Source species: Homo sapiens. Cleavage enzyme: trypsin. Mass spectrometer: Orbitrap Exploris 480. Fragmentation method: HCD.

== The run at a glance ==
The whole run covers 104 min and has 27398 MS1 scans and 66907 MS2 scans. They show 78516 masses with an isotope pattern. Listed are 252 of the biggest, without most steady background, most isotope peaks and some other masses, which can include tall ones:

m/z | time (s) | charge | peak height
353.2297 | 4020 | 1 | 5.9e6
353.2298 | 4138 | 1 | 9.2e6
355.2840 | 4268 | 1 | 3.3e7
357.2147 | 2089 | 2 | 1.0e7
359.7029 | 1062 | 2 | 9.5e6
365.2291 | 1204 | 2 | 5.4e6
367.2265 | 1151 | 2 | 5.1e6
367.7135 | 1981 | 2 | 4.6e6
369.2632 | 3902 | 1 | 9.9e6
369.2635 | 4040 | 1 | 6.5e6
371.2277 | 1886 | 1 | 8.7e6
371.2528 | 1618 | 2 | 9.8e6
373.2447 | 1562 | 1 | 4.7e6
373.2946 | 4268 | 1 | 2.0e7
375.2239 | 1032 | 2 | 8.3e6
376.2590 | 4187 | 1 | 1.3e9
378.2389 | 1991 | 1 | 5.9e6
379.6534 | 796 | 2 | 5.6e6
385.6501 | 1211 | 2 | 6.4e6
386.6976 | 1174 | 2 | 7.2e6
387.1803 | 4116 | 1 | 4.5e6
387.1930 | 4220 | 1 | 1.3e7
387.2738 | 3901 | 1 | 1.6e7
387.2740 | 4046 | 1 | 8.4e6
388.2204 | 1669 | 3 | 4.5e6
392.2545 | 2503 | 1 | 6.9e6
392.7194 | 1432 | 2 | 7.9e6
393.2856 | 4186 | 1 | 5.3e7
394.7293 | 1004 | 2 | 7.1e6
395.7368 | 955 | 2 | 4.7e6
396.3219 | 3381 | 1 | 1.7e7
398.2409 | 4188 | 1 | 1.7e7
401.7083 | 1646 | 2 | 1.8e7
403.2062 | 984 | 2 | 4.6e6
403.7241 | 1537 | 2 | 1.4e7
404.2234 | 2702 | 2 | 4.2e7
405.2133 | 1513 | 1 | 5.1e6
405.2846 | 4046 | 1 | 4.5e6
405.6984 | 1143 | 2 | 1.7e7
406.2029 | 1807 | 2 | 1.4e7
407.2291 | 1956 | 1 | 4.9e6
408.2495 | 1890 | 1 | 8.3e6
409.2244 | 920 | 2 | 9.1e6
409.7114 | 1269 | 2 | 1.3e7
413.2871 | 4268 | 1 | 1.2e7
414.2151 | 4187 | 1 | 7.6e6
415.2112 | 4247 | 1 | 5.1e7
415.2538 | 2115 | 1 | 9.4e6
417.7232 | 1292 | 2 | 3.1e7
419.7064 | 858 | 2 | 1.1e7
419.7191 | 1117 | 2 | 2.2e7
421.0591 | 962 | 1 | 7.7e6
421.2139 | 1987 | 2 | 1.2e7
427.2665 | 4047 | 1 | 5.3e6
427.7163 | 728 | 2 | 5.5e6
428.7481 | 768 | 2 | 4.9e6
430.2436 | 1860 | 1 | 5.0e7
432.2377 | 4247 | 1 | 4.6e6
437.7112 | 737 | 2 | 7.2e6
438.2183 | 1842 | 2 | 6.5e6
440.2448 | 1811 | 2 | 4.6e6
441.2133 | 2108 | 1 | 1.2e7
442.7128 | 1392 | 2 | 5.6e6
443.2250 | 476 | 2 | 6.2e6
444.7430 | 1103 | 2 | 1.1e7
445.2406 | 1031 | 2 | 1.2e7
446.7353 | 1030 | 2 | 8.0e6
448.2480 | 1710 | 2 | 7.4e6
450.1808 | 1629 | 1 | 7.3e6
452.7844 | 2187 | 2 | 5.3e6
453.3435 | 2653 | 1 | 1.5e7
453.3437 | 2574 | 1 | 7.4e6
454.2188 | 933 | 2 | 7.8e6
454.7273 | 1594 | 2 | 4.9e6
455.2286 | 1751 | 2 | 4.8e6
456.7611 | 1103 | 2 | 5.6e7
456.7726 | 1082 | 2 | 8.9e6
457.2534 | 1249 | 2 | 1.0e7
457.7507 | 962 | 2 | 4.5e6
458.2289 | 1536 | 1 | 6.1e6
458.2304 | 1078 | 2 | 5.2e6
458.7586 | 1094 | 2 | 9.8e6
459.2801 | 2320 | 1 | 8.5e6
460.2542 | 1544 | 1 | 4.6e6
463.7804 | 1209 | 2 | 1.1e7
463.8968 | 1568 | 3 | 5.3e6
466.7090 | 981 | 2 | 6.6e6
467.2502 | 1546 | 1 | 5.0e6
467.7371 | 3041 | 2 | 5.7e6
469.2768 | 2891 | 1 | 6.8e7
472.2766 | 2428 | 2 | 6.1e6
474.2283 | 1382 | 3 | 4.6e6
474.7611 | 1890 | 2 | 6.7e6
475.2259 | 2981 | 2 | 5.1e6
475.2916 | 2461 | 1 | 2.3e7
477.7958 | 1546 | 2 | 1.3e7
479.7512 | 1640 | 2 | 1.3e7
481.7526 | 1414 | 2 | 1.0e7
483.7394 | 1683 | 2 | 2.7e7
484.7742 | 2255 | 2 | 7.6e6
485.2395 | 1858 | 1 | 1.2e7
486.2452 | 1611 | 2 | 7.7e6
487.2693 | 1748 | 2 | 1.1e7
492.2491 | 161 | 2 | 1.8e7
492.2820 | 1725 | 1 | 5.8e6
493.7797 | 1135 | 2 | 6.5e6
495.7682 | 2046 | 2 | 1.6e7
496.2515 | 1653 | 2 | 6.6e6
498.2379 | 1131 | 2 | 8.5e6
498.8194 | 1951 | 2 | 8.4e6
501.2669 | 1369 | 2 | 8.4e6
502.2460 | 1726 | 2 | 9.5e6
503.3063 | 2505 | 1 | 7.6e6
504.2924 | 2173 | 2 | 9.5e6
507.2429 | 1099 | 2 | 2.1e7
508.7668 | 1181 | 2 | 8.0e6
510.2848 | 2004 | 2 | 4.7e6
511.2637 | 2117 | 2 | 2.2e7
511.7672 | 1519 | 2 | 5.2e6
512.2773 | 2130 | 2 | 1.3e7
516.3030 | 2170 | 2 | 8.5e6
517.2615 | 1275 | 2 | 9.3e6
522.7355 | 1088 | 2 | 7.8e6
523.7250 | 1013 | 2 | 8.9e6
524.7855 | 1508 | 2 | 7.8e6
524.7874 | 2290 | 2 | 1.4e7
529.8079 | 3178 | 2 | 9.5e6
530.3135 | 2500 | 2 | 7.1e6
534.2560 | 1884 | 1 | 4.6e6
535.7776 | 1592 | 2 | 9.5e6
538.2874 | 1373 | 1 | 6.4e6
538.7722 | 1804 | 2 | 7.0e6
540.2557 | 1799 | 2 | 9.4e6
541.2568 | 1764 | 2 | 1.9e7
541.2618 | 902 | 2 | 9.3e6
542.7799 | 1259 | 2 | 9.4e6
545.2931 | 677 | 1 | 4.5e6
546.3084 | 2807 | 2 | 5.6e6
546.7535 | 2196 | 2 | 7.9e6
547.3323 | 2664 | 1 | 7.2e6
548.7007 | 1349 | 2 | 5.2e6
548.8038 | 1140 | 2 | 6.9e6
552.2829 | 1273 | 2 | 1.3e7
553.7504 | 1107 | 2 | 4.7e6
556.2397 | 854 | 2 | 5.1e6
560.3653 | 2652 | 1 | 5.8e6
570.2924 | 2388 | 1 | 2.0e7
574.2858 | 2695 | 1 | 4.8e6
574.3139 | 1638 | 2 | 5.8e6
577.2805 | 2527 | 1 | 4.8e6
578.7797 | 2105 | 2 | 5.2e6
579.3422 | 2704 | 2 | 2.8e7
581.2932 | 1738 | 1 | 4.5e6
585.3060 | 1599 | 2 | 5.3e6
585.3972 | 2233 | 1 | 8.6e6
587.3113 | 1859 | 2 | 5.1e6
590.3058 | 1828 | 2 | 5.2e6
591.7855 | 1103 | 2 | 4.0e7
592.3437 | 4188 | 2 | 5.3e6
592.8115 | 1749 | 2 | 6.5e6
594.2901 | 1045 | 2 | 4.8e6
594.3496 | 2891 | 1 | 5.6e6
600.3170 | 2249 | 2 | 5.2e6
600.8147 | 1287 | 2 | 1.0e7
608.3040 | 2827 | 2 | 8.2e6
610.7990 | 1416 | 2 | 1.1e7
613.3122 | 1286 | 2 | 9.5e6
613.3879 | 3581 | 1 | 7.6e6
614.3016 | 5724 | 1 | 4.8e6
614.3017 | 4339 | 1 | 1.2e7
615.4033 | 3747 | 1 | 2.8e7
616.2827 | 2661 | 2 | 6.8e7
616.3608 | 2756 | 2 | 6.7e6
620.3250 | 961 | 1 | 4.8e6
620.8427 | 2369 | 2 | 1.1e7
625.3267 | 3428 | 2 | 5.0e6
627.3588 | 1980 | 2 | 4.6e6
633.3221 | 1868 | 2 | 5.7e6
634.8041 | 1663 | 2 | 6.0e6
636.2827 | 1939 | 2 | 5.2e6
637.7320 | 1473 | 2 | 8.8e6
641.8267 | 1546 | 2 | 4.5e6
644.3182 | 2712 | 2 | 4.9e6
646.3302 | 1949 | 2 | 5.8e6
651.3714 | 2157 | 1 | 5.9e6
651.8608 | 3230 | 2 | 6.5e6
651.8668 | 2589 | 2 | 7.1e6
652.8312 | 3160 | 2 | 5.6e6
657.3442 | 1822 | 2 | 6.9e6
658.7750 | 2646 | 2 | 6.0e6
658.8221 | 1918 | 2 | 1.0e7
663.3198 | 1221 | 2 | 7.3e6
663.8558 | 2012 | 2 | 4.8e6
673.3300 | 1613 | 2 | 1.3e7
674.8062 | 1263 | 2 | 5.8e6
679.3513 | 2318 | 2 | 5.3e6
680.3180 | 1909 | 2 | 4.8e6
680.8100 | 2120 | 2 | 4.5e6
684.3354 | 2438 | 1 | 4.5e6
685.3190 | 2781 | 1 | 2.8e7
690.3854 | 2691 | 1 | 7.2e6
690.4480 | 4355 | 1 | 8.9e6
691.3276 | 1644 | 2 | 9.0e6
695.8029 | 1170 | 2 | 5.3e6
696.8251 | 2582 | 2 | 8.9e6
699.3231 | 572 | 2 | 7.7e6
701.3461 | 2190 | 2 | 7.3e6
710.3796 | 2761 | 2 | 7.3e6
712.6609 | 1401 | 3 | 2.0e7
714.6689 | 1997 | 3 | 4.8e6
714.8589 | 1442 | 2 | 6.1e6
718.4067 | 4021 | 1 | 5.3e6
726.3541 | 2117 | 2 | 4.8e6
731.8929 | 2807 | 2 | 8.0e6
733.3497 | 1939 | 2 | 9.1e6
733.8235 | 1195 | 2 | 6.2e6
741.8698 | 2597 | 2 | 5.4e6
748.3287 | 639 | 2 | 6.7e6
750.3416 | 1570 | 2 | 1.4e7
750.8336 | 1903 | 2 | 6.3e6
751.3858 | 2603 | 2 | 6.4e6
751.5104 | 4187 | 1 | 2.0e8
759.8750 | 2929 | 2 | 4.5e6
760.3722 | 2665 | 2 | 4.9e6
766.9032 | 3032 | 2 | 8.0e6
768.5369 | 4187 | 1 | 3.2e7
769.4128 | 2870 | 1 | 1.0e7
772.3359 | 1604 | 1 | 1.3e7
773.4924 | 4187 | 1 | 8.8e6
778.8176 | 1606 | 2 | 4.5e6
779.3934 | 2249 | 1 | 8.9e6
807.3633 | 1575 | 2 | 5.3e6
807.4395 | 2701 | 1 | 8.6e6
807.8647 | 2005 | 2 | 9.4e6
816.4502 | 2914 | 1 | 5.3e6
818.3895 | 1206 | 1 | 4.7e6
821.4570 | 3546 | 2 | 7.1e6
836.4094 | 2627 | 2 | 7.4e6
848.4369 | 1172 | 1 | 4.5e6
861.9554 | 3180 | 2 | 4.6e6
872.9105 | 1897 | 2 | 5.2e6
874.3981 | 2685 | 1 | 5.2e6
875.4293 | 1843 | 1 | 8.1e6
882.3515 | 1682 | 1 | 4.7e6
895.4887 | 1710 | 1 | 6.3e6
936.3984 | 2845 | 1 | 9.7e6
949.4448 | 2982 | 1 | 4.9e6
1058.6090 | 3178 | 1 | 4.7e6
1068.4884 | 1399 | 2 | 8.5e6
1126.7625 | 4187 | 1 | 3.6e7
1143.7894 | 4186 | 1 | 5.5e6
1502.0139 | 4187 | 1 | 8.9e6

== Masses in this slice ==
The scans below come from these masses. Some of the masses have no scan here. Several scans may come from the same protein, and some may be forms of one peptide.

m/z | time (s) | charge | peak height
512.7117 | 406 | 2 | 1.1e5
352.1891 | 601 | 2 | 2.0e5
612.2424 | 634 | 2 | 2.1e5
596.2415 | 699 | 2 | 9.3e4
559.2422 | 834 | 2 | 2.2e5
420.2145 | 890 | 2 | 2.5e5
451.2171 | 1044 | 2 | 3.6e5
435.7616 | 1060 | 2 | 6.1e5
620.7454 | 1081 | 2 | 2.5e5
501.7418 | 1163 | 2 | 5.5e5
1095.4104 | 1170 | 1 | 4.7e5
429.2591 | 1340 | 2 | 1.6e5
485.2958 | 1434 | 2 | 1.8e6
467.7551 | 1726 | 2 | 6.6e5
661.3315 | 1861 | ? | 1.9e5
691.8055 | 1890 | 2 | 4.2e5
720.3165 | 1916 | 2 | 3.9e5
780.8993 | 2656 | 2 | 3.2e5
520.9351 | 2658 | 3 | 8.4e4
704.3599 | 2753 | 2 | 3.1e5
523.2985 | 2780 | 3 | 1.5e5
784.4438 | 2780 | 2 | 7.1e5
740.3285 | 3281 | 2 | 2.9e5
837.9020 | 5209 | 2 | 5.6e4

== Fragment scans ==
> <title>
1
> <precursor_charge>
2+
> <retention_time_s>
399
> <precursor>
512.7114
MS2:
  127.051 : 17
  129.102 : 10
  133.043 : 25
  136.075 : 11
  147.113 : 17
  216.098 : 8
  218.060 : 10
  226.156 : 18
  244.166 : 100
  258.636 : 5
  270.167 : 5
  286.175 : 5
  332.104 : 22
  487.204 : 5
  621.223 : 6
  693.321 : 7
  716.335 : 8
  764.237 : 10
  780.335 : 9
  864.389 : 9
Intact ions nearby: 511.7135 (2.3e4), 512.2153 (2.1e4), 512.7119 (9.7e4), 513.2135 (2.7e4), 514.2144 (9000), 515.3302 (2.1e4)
Putative peptide: C[+57.0215]GNYNGDPK (prob. 99%)
From: IgGFc-binding protein (FCGBP, Q9Y6R7)
Ion assignments: 129.102 (y1-H2O), 133.043 (a1), 136.075 (Y immonium), 147.113 (y1), 218.060 (b2), 226.156 (y2-H2O), 244.166 (y2), 332.104 (b3), 693.321 (y6), 764.237 (b7-NH3), 864.389 (y8)

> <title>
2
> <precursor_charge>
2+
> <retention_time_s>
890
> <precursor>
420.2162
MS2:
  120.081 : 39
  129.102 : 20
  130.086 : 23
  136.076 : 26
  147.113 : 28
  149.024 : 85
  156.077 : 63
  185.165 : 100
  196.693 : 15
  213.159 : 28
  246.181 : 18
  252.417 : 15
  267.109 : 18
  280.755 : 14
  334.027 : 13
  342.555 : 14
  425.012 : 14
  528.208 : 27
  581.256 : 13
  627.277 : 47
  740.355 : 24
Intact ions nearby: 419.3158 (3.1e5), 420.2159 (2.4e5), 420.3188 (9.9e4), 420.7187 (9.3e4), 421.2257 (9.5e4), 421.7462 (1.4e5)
Putative peptide: VLVENEH (prob. 98%)
From: IgGFc-binding protein (FCGBP, Q9Y6R7)
Ion assignments: 156.077 (y1), 185.165 (a2), 213.159 (b2), 267.109 (y2-H2O), 528.208 (y4), 627.277 (y5), 740.355 (y6)

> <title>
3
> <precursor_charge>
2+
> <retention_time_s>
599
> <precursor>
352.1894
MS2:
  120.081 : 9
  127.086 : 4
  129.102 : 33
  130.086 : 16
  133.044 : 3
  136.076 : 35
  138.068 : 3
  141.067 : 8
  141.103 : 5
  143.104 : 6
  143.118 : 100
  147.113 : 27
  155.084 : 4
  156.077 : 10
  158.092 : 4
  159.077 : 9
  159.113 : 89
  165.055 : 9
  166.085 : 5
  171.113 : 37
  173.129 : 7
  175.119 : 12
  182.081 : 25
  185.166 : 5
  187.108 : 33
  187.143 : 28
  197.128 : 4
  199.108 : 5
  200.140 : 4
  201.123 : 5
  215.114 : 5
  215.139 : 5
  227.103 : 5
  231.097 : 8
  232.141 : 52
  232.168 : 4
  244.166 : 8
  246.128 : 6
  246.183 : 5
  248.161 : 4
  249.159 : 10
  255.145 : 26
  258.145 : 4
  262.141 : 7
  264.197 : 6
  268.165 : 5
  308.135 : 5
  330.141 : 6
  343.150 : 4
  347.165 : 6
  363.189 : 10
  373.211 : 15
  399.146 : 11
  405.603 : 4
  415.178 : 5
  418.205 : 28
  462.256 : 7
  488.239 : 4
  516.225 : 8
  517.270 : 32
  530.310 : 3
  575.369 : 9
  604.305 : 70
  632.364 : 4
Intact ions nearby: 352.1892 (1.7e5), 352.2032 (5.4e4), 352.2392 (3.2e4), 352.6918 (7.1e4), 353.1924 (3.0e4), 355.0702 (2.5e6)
Putative peptide: VSVADGR (prob. 99%)
From: IgGFc-binding protein (FCGBP, Q9Y6R7)
Ion assignments: 158.092 (y1-NH3), 159.113 (a2), 175.119 (y1), 187.108 (b2), 215.114 (y2-NH3), 232.141 (y2), 258.145 (int SVA), 268.165 (b3-H2O), 330.141 (y3-NH3), 347.165 (y3), 418.205 (y4), 517.270 (y5), 604.305 (y6)

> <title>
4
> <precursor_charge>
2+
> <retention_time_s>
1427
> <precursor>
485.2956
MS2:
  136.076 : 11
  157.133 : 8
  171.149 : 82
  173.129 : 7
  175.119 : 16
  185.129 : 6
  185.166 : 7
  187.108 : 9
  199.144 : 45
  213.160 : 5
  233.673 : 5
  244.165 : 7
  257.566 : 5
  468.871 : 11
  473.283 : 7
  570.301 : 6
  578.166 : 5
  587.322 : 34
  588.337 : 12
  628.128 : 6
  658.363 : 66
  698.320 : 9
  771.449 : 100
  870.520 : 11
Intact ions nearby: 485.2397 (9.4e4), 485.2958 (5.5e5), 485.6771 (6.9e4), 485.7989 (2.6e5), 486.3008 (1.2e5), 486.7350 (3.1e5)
Putative peptide: VVLANGQIR (prob. 99%)
From: IgGFc-binding protein (FCGBP, Q9Y6R7)
Ion assignments: 157.133 (int LA-CO), 171.149 (a2), 175.119 (y1), 185.129 (int LA), 185.166 (int VL-CO), 199.144 (b2), 213.160 (int VL), 473.283 (y4), 570.301 (y5-NH3), 587.322 (y5), 658.363 (y6), 771.449 (y7), 870.520 (y8)

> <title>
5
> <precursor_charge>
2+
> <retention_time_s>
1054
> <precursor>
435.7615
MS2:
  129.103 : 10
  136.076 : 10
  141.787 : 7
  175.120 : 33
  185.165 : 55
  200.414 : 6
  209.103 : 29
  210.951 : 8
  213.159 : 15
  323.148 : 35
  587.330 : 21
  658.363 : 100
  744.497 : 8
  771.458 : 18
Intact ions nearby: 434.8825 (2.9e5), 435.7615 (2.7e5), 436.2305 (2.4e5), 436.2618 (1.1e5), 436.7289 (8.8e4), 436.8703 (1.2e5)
Compared with scan 4, this peptide measures about 99.07 Da lighter. Shared peaks include scan 4's y1, y5, y6 and y7.
Putative peptide: VLANGQIR (prob. 99%)
From: IgGFc-binding protein (FCGBP, Q9Y6R7)
Ion assignments: 175.120 (y1), 185.165 (a2), 213.159 (b2), 587.330 (y5), 658.363 (y6), 771.458 (y7)

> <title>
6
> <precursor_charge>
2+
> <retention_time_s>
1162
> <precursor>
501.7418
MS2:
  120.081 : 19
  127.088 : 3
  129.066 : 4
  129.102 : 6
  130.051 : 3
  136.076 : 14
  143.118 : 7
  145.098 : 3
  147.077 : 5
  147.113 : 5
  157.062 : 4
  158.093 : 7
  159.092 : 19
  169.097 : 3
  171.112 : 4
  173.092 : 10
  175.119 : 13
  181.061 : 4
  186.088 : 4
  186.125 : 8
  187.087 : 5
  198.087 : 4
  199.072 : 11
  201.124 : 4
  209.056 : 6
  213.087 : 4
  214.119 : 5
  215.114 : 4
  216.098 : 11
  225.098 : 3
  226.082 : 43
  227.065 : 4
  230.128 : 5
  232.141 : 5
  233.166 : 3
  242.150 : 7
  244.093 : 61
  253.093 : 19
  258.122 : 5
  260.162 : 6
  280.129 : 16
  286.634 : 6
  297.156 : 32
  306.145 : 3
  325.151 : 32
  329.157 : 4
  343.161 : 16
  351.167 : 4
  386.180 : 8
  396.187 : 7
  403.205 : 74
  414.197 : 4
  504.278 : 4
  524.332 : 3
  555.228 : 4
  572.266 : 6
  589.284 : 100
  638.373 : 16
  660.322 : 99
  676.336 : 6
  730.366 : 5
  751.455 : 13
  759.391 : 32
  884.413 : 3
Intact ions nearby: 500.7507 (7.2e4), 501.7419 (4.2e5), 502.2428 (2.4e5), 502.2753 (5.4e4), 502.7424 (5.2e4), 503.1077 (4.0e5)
Putative peptide: ENVAWGNGR (prob. 99%)
From: IgGFc-binding protein (FCGBP, Q9Y6R7)
Ion assignments: 143.118 (int VA-CO), 158.093 (y1-NH3), 159.092 (W immonium), 171.112 (int VA), 175.119 (y1), 186.125 (int NV-CO), 214.119 (int NV), 215.114 (y2-NH3), 216.098 (a2), 226.082 (b2-H2O), 227.065 (b2-NH3), 230.128 (int AW-CO), 232.141 (y2), 244.093 (b2), 258.122 (int AW), 286.634 (y5-NH3²⁺), 325.151 (b3-H2O), 329.157 (y3-NH3), 343.161 (b3), 386.180 (y4-NH3), 396.187 (b4-H2O), 403.205 (y4), 414.197 (b4), 589.284 (y5), 660.322 (y6), 759.391 (y7)

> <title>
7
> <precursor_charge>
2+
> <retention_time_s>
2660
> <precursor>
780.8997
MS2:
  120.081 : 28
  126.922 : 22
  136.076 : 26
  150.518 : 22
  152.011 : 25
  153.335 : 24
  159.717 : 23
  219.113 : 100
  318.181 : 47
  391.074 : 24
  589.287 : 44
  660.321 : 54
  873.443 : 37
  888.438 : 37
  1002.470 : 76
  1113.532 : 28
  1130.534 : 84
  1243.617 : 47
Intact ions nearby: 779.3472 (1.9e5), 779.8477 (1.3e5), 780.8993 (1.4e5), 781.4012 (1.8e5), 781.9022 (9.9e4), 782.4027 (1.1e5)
Putative peptide: FAVLQENVAWGNGR (prob. 99%)
From: IgGFc-binding protein (FCGBP, Q9Y6R7)
Ion assignments: 120.081 (F immonium), 219.113 (b2), 318.181 (b3), 589.287 (y5), 660.321 (y6), 1002.470 (y9), 1130.534 (y10), 1243.617 (y11)

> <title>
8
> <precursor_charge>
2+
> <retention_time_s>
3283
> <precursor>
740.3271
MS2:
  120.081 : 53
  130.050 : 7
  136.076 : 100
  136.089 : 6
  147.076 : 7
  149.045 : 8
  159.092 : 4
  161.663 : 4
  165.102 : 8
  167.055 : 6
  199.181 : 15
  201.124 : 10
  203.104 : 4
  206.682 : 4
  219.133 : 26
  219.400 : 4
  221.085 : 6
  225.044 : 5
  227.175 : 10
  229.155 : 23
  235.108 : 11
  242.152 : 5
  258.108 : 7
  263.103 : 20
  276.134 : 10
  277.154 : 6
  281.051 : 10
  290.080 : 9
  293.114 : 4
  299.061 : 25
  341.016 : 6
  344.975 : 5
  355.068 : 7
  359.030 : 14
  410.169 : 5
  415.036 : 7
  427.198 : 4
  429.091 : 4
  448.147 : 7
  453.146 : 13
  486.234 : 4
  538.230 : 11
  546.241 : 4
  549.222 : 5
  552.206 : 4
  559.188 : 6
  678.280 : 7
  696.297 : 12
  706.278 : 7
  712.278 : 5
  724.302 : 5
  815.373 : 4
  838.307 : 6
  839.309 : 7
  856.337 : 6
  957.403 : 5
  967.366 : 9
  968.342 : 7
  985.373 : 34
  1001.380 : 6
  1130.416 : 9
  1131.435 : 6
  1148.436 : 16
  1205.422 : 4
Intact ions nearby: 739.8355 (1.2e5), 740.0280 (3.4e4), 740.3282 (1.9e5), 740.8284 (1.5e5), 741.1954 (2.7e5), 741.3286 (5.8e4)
Putative peptide: FDFQGTC[+57.0215]EYLLS (prob. 99%)
From: IgGFc-binding protein (FCGBP, Q9Y6R7)
Ion assignments: 120.081 (F immonium), 136.076 (Y immonium), 199.181 (int LL-CO), 201.124 (y2-H2O), 219.133 (y2), 227.175 (int LL), 235.108 (a2), 263.103 (b2), 276.134 (int FQ), 277.154 (int YL), 290.080 (int C[+57.0215]E), 293.114 (int EY), 410.169 (b3), 448.147 (int GTC[+57.0215]E), 453.146 (int C[+57.0215]EY), 538.230 (b4), 678.280 (b6-H2O), 696.297 (b6), 838.307 (b7-H2O), 839.309 (b7-NH3), 856.337 (b7), 967.366 (b8-H2O), 968.342 (b8-NH3), 985.373 (b8), 1130.416 (b9-H2O), 1148.436 (b9)

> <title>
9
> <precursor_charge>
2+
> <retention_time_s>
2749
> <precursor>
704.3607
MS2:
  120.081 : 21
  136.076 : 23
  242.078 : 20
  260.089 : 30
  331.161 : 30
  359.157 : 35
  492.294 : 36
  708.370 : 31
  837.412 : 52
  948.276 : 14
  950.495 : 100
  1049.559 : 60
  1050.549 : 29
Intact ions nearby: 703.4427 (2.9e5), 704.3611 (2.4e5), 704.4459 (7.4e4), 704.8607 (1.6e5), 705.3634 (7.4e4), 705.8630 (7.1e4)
Putative peptide: GSDVVIETDFGLR (prob. 99%)
From: IgGFc-binding protein (FCGBP, Q9Y6R7)
Ion assignments: 120.081 (F immonium), 242.078 (b3-H2O), 260.089 (b3), 331.161 (a4), 359.157 (b4), 492.294 (y4), 708.370 (y6), 837.412 (y7), 950.495 (y8), 1049.559 (y9)

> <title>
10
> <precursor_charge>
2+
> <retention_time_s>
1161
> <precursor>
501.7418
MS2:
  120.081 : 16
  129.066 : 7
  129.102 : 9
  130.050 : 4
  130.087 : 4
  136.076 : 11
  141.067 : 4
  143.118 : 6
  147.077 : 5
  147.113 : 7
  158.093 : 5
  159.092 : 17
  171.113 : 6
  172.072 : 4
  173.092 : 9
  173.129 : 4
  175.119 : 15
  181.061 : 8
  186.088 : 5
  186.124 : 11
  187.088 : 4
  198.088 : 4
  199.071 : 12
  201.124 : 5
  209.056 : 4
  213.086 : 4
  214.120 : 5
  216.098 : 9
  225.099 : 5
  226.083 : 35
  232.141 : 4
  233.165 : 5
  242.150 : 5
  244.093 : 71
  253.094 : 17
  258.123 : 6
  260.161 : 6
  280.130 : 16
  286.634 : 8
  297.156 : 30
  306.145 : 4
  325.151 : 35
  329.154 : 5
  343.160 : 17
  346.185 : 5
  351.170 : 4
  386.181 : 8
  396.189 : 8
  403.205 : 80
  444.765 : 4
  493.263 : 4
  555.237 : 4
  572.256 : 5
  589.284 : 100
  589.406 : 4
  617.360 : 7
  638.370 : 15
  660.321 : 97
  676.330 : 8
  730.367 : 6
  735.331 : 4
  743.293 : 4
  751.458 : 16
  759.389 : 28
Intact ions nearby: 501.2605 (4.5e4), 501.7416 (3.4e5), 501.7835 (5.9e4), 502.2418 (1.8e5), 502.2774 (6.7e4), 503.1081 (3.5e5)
Same precursor as scan 6 and at about the same time. Recurring here: scan 6's b2, b3, y1, y2, y4, y5, y6 and y7.
Putative peptide: ENVAWGNGR (prob. 99%)
From: IgGFc-binding protein (FCGBP, Q9Y6R7)
Ion assignments: 143.118 (int VA-CO), 158.093 (y1-NH3), 159.092 (W immonium), 171.113 (int VA), 172.072 (int GN), 175.119 (y1), 186.124 (int NV-CO), 214.120 (int NV), 216.098 (a2), 226.083 (b2-H2O), 232.141 (y2), 244.093 (b2), 258.123 (int AW), 286.634 (y5-NH3²⁺), 325.151 (b3-H2O), 329.154 (y3-NH3), 343.160 (b3), 346.185 (y3), 386.181 (y4-NH3), 396.189 (b4-H2O), 403.205 (y4), 572.256 (y5-NH3), 589.284 (y5), 660.321 (y6), 759.389 (y7)

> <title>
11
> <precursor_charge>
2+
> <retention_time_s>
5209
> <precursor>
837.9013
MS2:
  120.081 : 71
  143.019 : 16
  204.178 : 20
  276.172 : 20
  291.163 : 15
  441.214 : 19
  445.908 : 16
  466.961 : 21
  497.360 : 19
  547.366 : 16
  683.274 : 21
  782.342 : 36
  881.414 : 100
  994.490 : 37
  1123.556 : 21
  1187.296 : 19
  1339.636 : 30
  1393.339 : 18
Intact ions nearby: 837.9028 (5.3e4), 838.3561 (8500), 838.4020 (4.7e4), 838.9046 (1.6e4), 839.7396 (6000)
Putative peptide: ASQHGSDVVIETDFGL (prob. 90%)
From: IgGFc-binding protein (FCGBP, Q9Y6R7)
Ion assignments: 120.081 (F immonium), 441.214 (b9²⁺), 683.274 (b7), 782.342 (b8), 881.414 (b9), 994.490 (b10), 1123.556 (b11), 1339.636 (b13)

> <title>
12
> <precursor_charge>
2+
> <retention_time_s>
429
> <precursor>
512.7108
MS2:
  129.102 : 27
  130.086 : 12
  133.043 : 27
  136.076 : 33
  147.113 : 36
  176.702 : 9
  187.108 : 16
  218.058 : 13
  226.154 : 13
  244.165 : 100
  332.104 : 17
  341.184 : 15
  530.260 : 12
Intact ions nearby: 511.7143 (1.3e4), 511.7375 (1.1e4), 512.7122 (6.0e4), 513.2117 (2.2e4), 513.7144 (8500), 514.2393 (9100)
The same precursor as scan 1. Recurring here: scan 1's b2, b3, y1 and y2.
Putative peptide: C[+57.0215]GNYNGDPK (prob. 99%)
From: IgGFc-binding protein (FCGBP, Q9Y6R7)
Ion assignments: 129.102 (y1-H2O), 130.086 (y1-NH3), 133.043 (a1), 136.076 (Y immonium), 147.113 (y1), 218.058 (b2), 226.154 (y2-H2O), 244.165 (y2), 332.104 (b3), 341.184 (y3-H2O), 530.260 (y5)

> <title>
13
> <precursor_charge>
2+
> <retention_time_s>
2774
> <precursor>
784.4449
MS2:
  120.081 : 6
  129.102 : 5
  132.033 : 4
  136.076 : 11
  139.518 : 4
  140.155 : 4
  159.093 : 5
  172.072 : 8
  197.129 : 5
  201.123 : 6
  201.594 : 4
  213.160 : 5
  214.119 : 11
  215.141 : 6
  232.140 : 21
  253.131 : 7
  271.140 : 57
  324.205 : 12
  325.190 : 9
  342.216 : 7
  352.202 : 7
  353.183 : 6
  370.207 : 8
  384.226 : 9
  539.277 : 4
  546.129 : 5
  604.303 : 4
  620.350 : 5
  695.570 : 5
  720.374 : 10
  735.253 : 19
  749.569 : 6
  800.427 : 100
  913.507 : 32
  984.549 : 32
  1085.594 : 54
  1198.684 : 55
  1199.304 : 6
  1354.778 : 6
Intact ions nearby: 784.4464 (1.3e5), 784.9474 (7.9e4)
Putative peptide: VNGVLTALPVSVADGR (prob. 99%)
From: IgGFc-binding protein (FCGBP, Q9Y6R7)
Ion assignments: 172.072 (int NG), 197.129 (int PV), 213.160 (int VL), 214.119 (b2), 215.141 (int LT), 232.140 (y2), 253.131 (b3-H2O), 271.140 (b3), 342.216 (a4), 352.202 (b4-H2O), 353.183 (b4-NH3), 370.207 (b4), 384.226 (int NGVL), 604.303 (y6), 800.427 (y8), 913.507 (y9), 984.549 (y10), 1085.594 (y11), 1198.684 (y12), 1354.778 (y14)

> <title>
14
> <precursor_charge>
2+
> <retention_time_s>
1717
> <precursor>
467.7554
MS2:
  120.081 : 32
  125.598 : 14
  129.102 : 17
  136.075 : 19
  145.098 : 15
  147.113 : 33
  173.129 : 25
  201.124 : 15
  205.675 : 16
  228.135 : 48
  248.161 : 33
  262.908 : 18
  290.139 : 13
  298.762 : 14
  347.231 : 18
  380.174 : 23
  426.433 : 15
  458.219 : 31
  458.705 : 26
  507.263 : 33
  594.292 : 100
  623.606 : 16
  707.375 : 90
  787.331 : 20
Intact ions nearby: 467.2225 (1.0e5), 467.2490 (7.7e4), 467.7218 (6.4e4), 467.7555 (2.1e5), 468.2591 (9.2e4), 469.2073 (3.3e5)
Putative peptide: GGILSC[+57.0215]VTK (prob. 99%)
From: IgGFc-binding protein (FCGBP, Q9Y6R7)
Ion assignments: 129.102 (y1-H2O), 147.113 (y1), 173.129 (int LS-CO), 201.124 (int LS), 228.135 (b3), 248.161 (y2), 347.231 (y3), 507.263 (y4), 594.292 (y5), 707.375 (y6)

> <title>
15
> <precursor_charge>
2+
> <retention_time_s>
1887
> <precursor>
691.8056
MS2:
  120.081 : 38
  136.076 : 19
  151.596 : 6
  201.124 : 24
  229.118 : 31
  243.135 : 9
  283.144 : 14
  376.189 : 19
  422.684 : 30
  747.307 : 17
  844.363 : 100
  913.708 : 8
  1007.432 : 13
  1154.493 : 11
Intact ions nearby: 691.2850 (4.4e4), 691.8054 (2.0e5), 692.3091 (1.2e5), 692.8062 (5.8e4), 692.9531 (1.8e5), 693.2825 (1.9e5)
Putative peptide: EVFYPGPEC[+57.0215]ER (prob. 90%)
From: IgGFc-binding protein (FCGBP, Q9Y6R7)
Ion assignments: 120.081 (F immonium), 136.076 (Y immonium), 201.124 (a2), 229.118 (b2), 376.189 (b3), 422.684 (y7²⁺), 747.307 (y6), 844.363 (y7), 1007.432 (y8), 1154.493 (y9)

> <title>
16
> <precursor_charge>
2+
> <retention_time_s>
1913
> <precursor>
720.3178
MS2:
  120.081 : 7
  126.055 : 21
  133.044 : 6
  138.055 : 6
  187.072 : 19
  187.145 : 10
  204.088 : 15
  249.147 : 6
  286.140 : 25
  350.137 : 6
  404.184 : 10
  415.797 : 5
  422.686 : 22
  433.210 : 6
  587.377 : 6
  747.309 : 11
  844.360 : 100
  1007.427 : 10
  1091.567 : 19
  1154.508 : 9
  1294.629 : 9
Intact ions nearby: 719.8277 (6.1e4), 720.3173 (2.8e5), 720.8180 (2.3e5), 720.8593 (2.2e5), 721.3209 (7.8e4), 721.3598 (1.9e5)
Compared with scan 15, the neutral mass is about 57.02 Da heavier. The peaks in common include scan 15's y6, y7, y7²⁺, y8 and y9. Moved by the same mass: scan 15's b2 to 286.140 (b3 here), b3 to 433.210 (b4 here).
Putative peptide: GEVFYPGPEC[+57.0215]ER (prob. 90%)
From: IgGFc-binding protein (FCGBP, Q9Y6R7)
Ion assignments: 120.081 (F immonium), 133.044 (C(cam) immonium), 187.072 (b2), 286.140 (b3), 422.686 (y7²⁺), 433.210 (b4), 747.309 (y6), 844.360 (y7), 1007.427 (y8), 1154.508 (y9)

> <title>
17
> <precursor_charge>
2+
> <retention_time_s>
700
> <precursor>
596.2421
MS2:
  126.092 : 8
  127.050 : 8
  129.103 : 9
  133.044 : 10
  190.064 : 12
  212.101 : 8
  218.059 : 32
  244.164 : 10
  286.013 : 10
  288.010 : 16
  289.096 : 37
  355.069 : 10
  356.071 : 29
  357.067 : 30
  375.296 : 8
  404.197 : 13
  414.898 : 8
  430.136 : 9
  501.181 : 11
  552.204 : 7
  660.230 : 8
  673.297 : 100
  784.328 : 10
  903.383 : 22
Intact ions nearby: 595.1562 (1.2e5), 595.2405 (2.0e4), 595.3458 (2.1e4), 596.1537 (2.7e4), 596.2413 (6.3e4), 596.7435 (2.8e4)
Putative peptide: C[+57.0215]GATEPGDC[+57.0215]PK (prob. 99%)
From: IgGFc-binding protein (FCGBP, Q9Y6R7)
Ion assignments: 129.103 (y1-H2O), 133.044 (a1), 190.064 (a2), 218.059 (b2), 244.164 (y2), 289.096 (b3), 404.197 (y3), 430.136 (int PGDC[+57.0215]), 501.181 (b5-H2O), 673.297 (y6), 784.328 (y7-H2O), 903.383 (y8)

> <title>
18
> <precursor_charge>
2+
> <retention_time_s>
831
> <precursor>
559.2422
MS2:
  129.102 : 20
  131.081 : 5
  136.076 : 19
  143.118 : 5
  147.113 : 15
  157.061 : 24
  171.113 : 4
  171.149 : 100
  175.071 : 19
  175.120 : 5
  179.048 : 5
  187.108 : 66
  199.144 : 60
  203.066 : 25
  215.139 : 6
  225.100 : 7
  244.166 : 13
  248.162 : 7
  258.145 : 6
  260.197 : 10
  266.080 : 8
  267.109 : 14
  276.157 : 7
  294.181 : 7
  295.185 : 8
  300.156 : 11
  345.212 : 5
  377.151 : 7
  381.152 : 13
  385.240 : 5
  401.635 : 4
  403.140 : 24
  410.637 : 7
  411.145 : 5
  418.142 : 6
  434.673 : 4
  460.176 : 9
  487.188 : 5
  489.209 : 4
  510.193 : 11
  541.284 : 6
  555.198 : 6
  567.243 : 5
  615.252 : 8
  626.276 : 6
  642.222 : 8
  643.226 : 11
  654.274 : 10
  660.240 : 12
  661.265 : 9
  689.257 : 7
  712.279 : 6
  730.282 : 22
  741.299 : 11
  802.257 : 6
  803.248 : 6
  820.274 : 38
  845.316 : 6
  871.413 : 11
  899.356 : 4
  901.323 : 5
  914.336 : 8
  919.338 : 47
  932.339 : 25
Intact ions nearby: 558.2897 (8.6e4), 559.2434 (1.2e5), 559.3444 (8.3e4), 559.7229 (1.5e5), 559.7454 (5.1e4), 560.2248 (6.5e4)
Putative peptide: VVVC[+57.0215]QEHSC[+57.0215] (prob. 99%)
From: IgGFc-binding protein (FCGBP, Q9Y6R7)
Ion assignments: 171.149 (a2), 179.048 (y1), 199.144 (b2), 225.100 (int HS), 266.080 (y2), 267.109 (int EH), 401.635 (y6-H2O²⁺), 403.140 (y3), 410.637 (y6²⁺), 418.142 (int C[+57.0215]QE), 460.176 (y7²⁺), 555.198 (int C[+57.0215]QEH), 642.222 (y5-H2O), 660.240 (y5), 802.257 (y6-H2O), 803.248 (y6-NH3), 820.274 (y6), 901.323 (y7-H2O), 919.338 (y7)

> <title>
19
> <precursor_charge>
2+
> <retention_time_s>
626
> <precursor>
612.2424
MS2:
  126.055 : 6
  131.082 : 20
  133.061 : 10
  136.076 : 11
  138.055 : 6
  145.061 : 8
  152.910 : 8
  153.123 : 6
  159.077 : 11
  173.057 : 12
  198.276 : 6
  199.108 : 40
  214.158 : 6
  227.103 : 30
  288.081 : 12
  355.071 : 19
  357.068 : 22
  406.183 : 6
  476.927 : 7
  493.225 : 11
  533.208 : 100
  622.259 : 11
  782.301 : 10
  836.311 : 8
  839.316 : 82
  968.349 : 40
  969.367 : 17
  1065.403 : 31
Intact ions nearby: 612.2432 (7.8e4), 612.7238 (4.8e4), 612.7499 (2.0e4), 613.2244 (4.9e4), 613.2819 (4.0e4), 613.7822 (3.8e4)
Putative peptide: SAPEGC[+57.0215]ESAC[+57.0215]R (prob. 99%)
From: IgGFc-binding protein (FCGBP, Q9Y6R7)
Ion assignments: 131.082 (a2), 159.077 (b2), 199.108 (int PE-CO), 227.103 (int PE), 406.183 (y3), 493.225 (y4), 533.208 (y9²⁺), 622.259 (y5), 782.301 (y6), 839.316 (y7), 968.349 (y8), 1065.403 (y9)

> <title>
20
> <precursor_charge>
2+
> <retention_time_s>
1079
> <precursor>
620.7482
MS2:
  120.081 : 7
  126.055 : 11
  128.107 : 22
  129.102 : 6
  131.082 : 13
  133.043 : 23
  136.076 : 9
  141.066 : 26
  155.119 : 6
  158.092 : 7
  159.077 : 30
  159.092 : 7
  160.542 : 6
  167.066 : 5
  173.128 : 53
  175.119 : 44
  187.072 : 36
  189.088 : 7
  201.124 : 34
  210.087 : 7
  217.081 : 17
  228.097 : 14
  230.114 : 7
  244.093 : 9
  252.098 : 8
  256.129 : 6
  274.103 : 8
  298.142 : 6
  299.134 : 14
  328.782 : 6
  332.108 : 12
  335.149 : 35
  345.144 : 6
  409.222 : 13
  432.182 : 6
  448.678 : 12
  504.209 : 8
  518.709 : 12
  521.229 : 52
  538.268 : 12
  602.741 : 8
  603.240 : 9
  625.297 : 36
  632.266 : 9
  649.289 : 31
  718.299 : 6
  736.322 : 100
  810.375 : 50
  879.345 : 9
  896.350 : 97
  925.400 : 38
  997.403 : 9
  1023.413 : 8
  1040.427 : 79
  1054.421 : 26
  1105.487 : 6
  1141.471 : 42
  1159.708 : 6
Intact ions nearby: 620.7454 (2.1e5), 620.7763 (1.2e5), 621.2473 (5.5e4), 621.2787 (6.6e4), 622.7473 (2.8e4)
Putative peptide: ADGTC[+57.0215]SQWC[+57.0215]R (prob. 99%)
From: IgGFc-binding protein (FCGBP, Q9Y6R7)
Ion assignments: 133.043 (C(cam) immonium), 158.092 (y1-NH3), 159.077 (a2), 159.092 (W immonium), 175.119 (y1), 187.072 (b2), 244.093 (b3), 274.103 (int DGT), 335.149 (y2), 345.144 (b4), 448.678 (y6²⁺), 504.209 (y3-NH3), 518.709 (y8-H2O²⁺), 521.229 (y3), 632.266 (y4-NH3), 649.289 (y4), 736.322 (y5), 896.350 (y6), 997.403 (y7), 1054.421 (y8)

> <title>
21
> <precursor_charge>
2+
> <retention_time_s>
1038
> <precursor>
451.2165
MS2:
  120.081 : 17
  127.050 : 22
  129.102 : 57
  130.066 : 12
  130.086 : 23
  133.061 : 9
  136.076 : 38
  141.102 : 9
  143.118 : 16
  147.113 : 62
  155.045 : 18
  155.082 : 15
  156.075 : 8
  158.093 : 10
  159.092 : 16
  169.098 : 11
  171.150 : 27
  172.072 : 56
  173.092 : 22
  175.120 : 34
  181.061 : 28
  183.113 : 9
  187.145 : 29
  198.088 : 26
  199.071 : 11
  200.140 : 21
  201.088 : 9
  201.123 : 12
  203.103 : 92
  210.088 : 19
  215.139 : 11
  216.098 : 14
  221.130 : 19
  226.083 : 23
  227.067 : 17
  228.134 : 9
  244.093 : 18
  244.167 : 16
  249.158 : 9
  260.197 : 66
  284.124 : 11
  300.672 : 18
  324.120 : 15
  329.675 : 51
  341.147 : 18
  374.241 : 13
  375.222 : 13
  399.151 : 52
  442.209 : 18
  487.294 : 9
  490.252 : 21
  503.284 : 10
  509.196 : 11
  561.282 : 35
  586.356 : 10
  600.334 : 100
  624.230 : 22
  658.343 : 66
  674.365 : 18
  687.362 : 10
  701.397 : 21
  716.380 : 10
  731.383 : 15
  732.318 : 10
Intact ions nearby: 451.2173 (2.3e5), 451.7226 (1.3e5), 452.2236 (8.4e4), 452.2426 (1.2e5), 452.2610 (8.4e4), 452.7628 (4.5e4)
Putative peptide: QDPADDLK (prob. 99%)
From: IgGFc-binding protein (FCGBP, Q9Y6R7)
Ion assignments: 129.102 (y1-H2O), 130.086 (y1-NH3), 147.113 (y1), 216.098 (a2), 226.083 (b2-H2O), 227.067 (b2-NH3), 244.093 (b2), 260.197 (y2), 284.124 (int DPA), 324.120 (b3-NH3), 329.675 (y6²⁺), 341.147 (b3), 375.222 (y3), 399.151 (int DPAD), 442.209 (parent-H2O²⁺), 490.252 (y4), 509.196 (b5-H2O), 561.282 (y5), 624.230 (b6-H2O), 658.343 (y6)

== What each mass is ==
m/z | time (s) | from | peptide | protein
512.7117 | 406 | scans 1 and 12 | C[+57.0215]GNYNGDPK | FCGBP
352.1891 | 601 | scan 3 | VSVADGR | FCGBP
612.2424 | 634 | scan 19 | SAPEGC[+57.0215]ESAC[+57.0215]R | FCGBP
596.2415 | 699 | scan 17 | C[+57.0215]GATEPGDC[+57.0215]PK | FCGBP
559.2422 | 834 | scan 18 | VVVC[+57.0215]QEHSC[+57.0215] | FCGBP
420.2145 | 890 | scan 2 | VLVENEH | FCGBP
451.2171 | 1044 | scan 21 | QDPADDLK | FCGBP
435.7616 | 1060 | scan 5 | VLANGQIR | FCGBP
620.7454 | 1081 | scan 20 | ADGTC[+57.0215]SQWC[+57.0215]R | FCGBP
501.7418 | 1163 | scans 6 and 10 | ENVAWGNGR | FCGBP
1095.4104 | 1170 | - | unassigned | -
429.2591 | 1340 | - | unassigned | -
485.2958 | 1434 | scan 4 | VVLANGQIR | FCGBP
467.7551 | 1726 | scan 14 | GGILSC[+57.0215]VTK | FCGBP
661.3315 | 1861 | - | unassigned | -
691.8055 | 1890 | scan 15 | EVFYPGPEC[+57.0215]ER | FCGBP
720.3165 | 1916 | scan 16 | GEVFYPGPEC[+57.0215]ER | FCGBP
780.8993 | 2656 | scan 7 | FAVLQENVAWGNGR | FCGBP
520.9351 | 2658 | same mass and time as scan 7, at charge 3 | FAVLQENVAWGNGR | FCGBP
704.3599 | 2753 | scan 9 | GSDVVIETDFGLR | FCGBP
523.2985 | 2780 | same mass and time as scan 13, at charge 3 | VNGVLTALPVSVADGR | FCGBP
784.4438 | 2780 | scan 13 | VNGVLTALPVSVADGR | FCGBP
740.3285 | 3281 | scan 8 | FDFQGTC[+57.0215]EYLLS | FCGBP
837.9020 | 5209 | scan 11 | ASQHGSDVVIETDFGL | FCGBP

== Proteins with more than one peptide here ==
- Scans 1, 2, 3, 4, 5, 6, 7, 8, 9, 10, 11, 12, 13, 14, 15, 16, 17, 18, 19, 20 and 21: 19 peptides of IgGFc-binding protein (FCGBP, Q9Y6R7). These scans cover residues 905-911, 1040-1050, 1291-1304, 1340-1365, 1390-1398, 1634-1642, 1756-1771, 2024-2033, 2216-2223, 2358-2368, 2817-2825, 3289-3300 and 4804-4815 of its 5405 residues.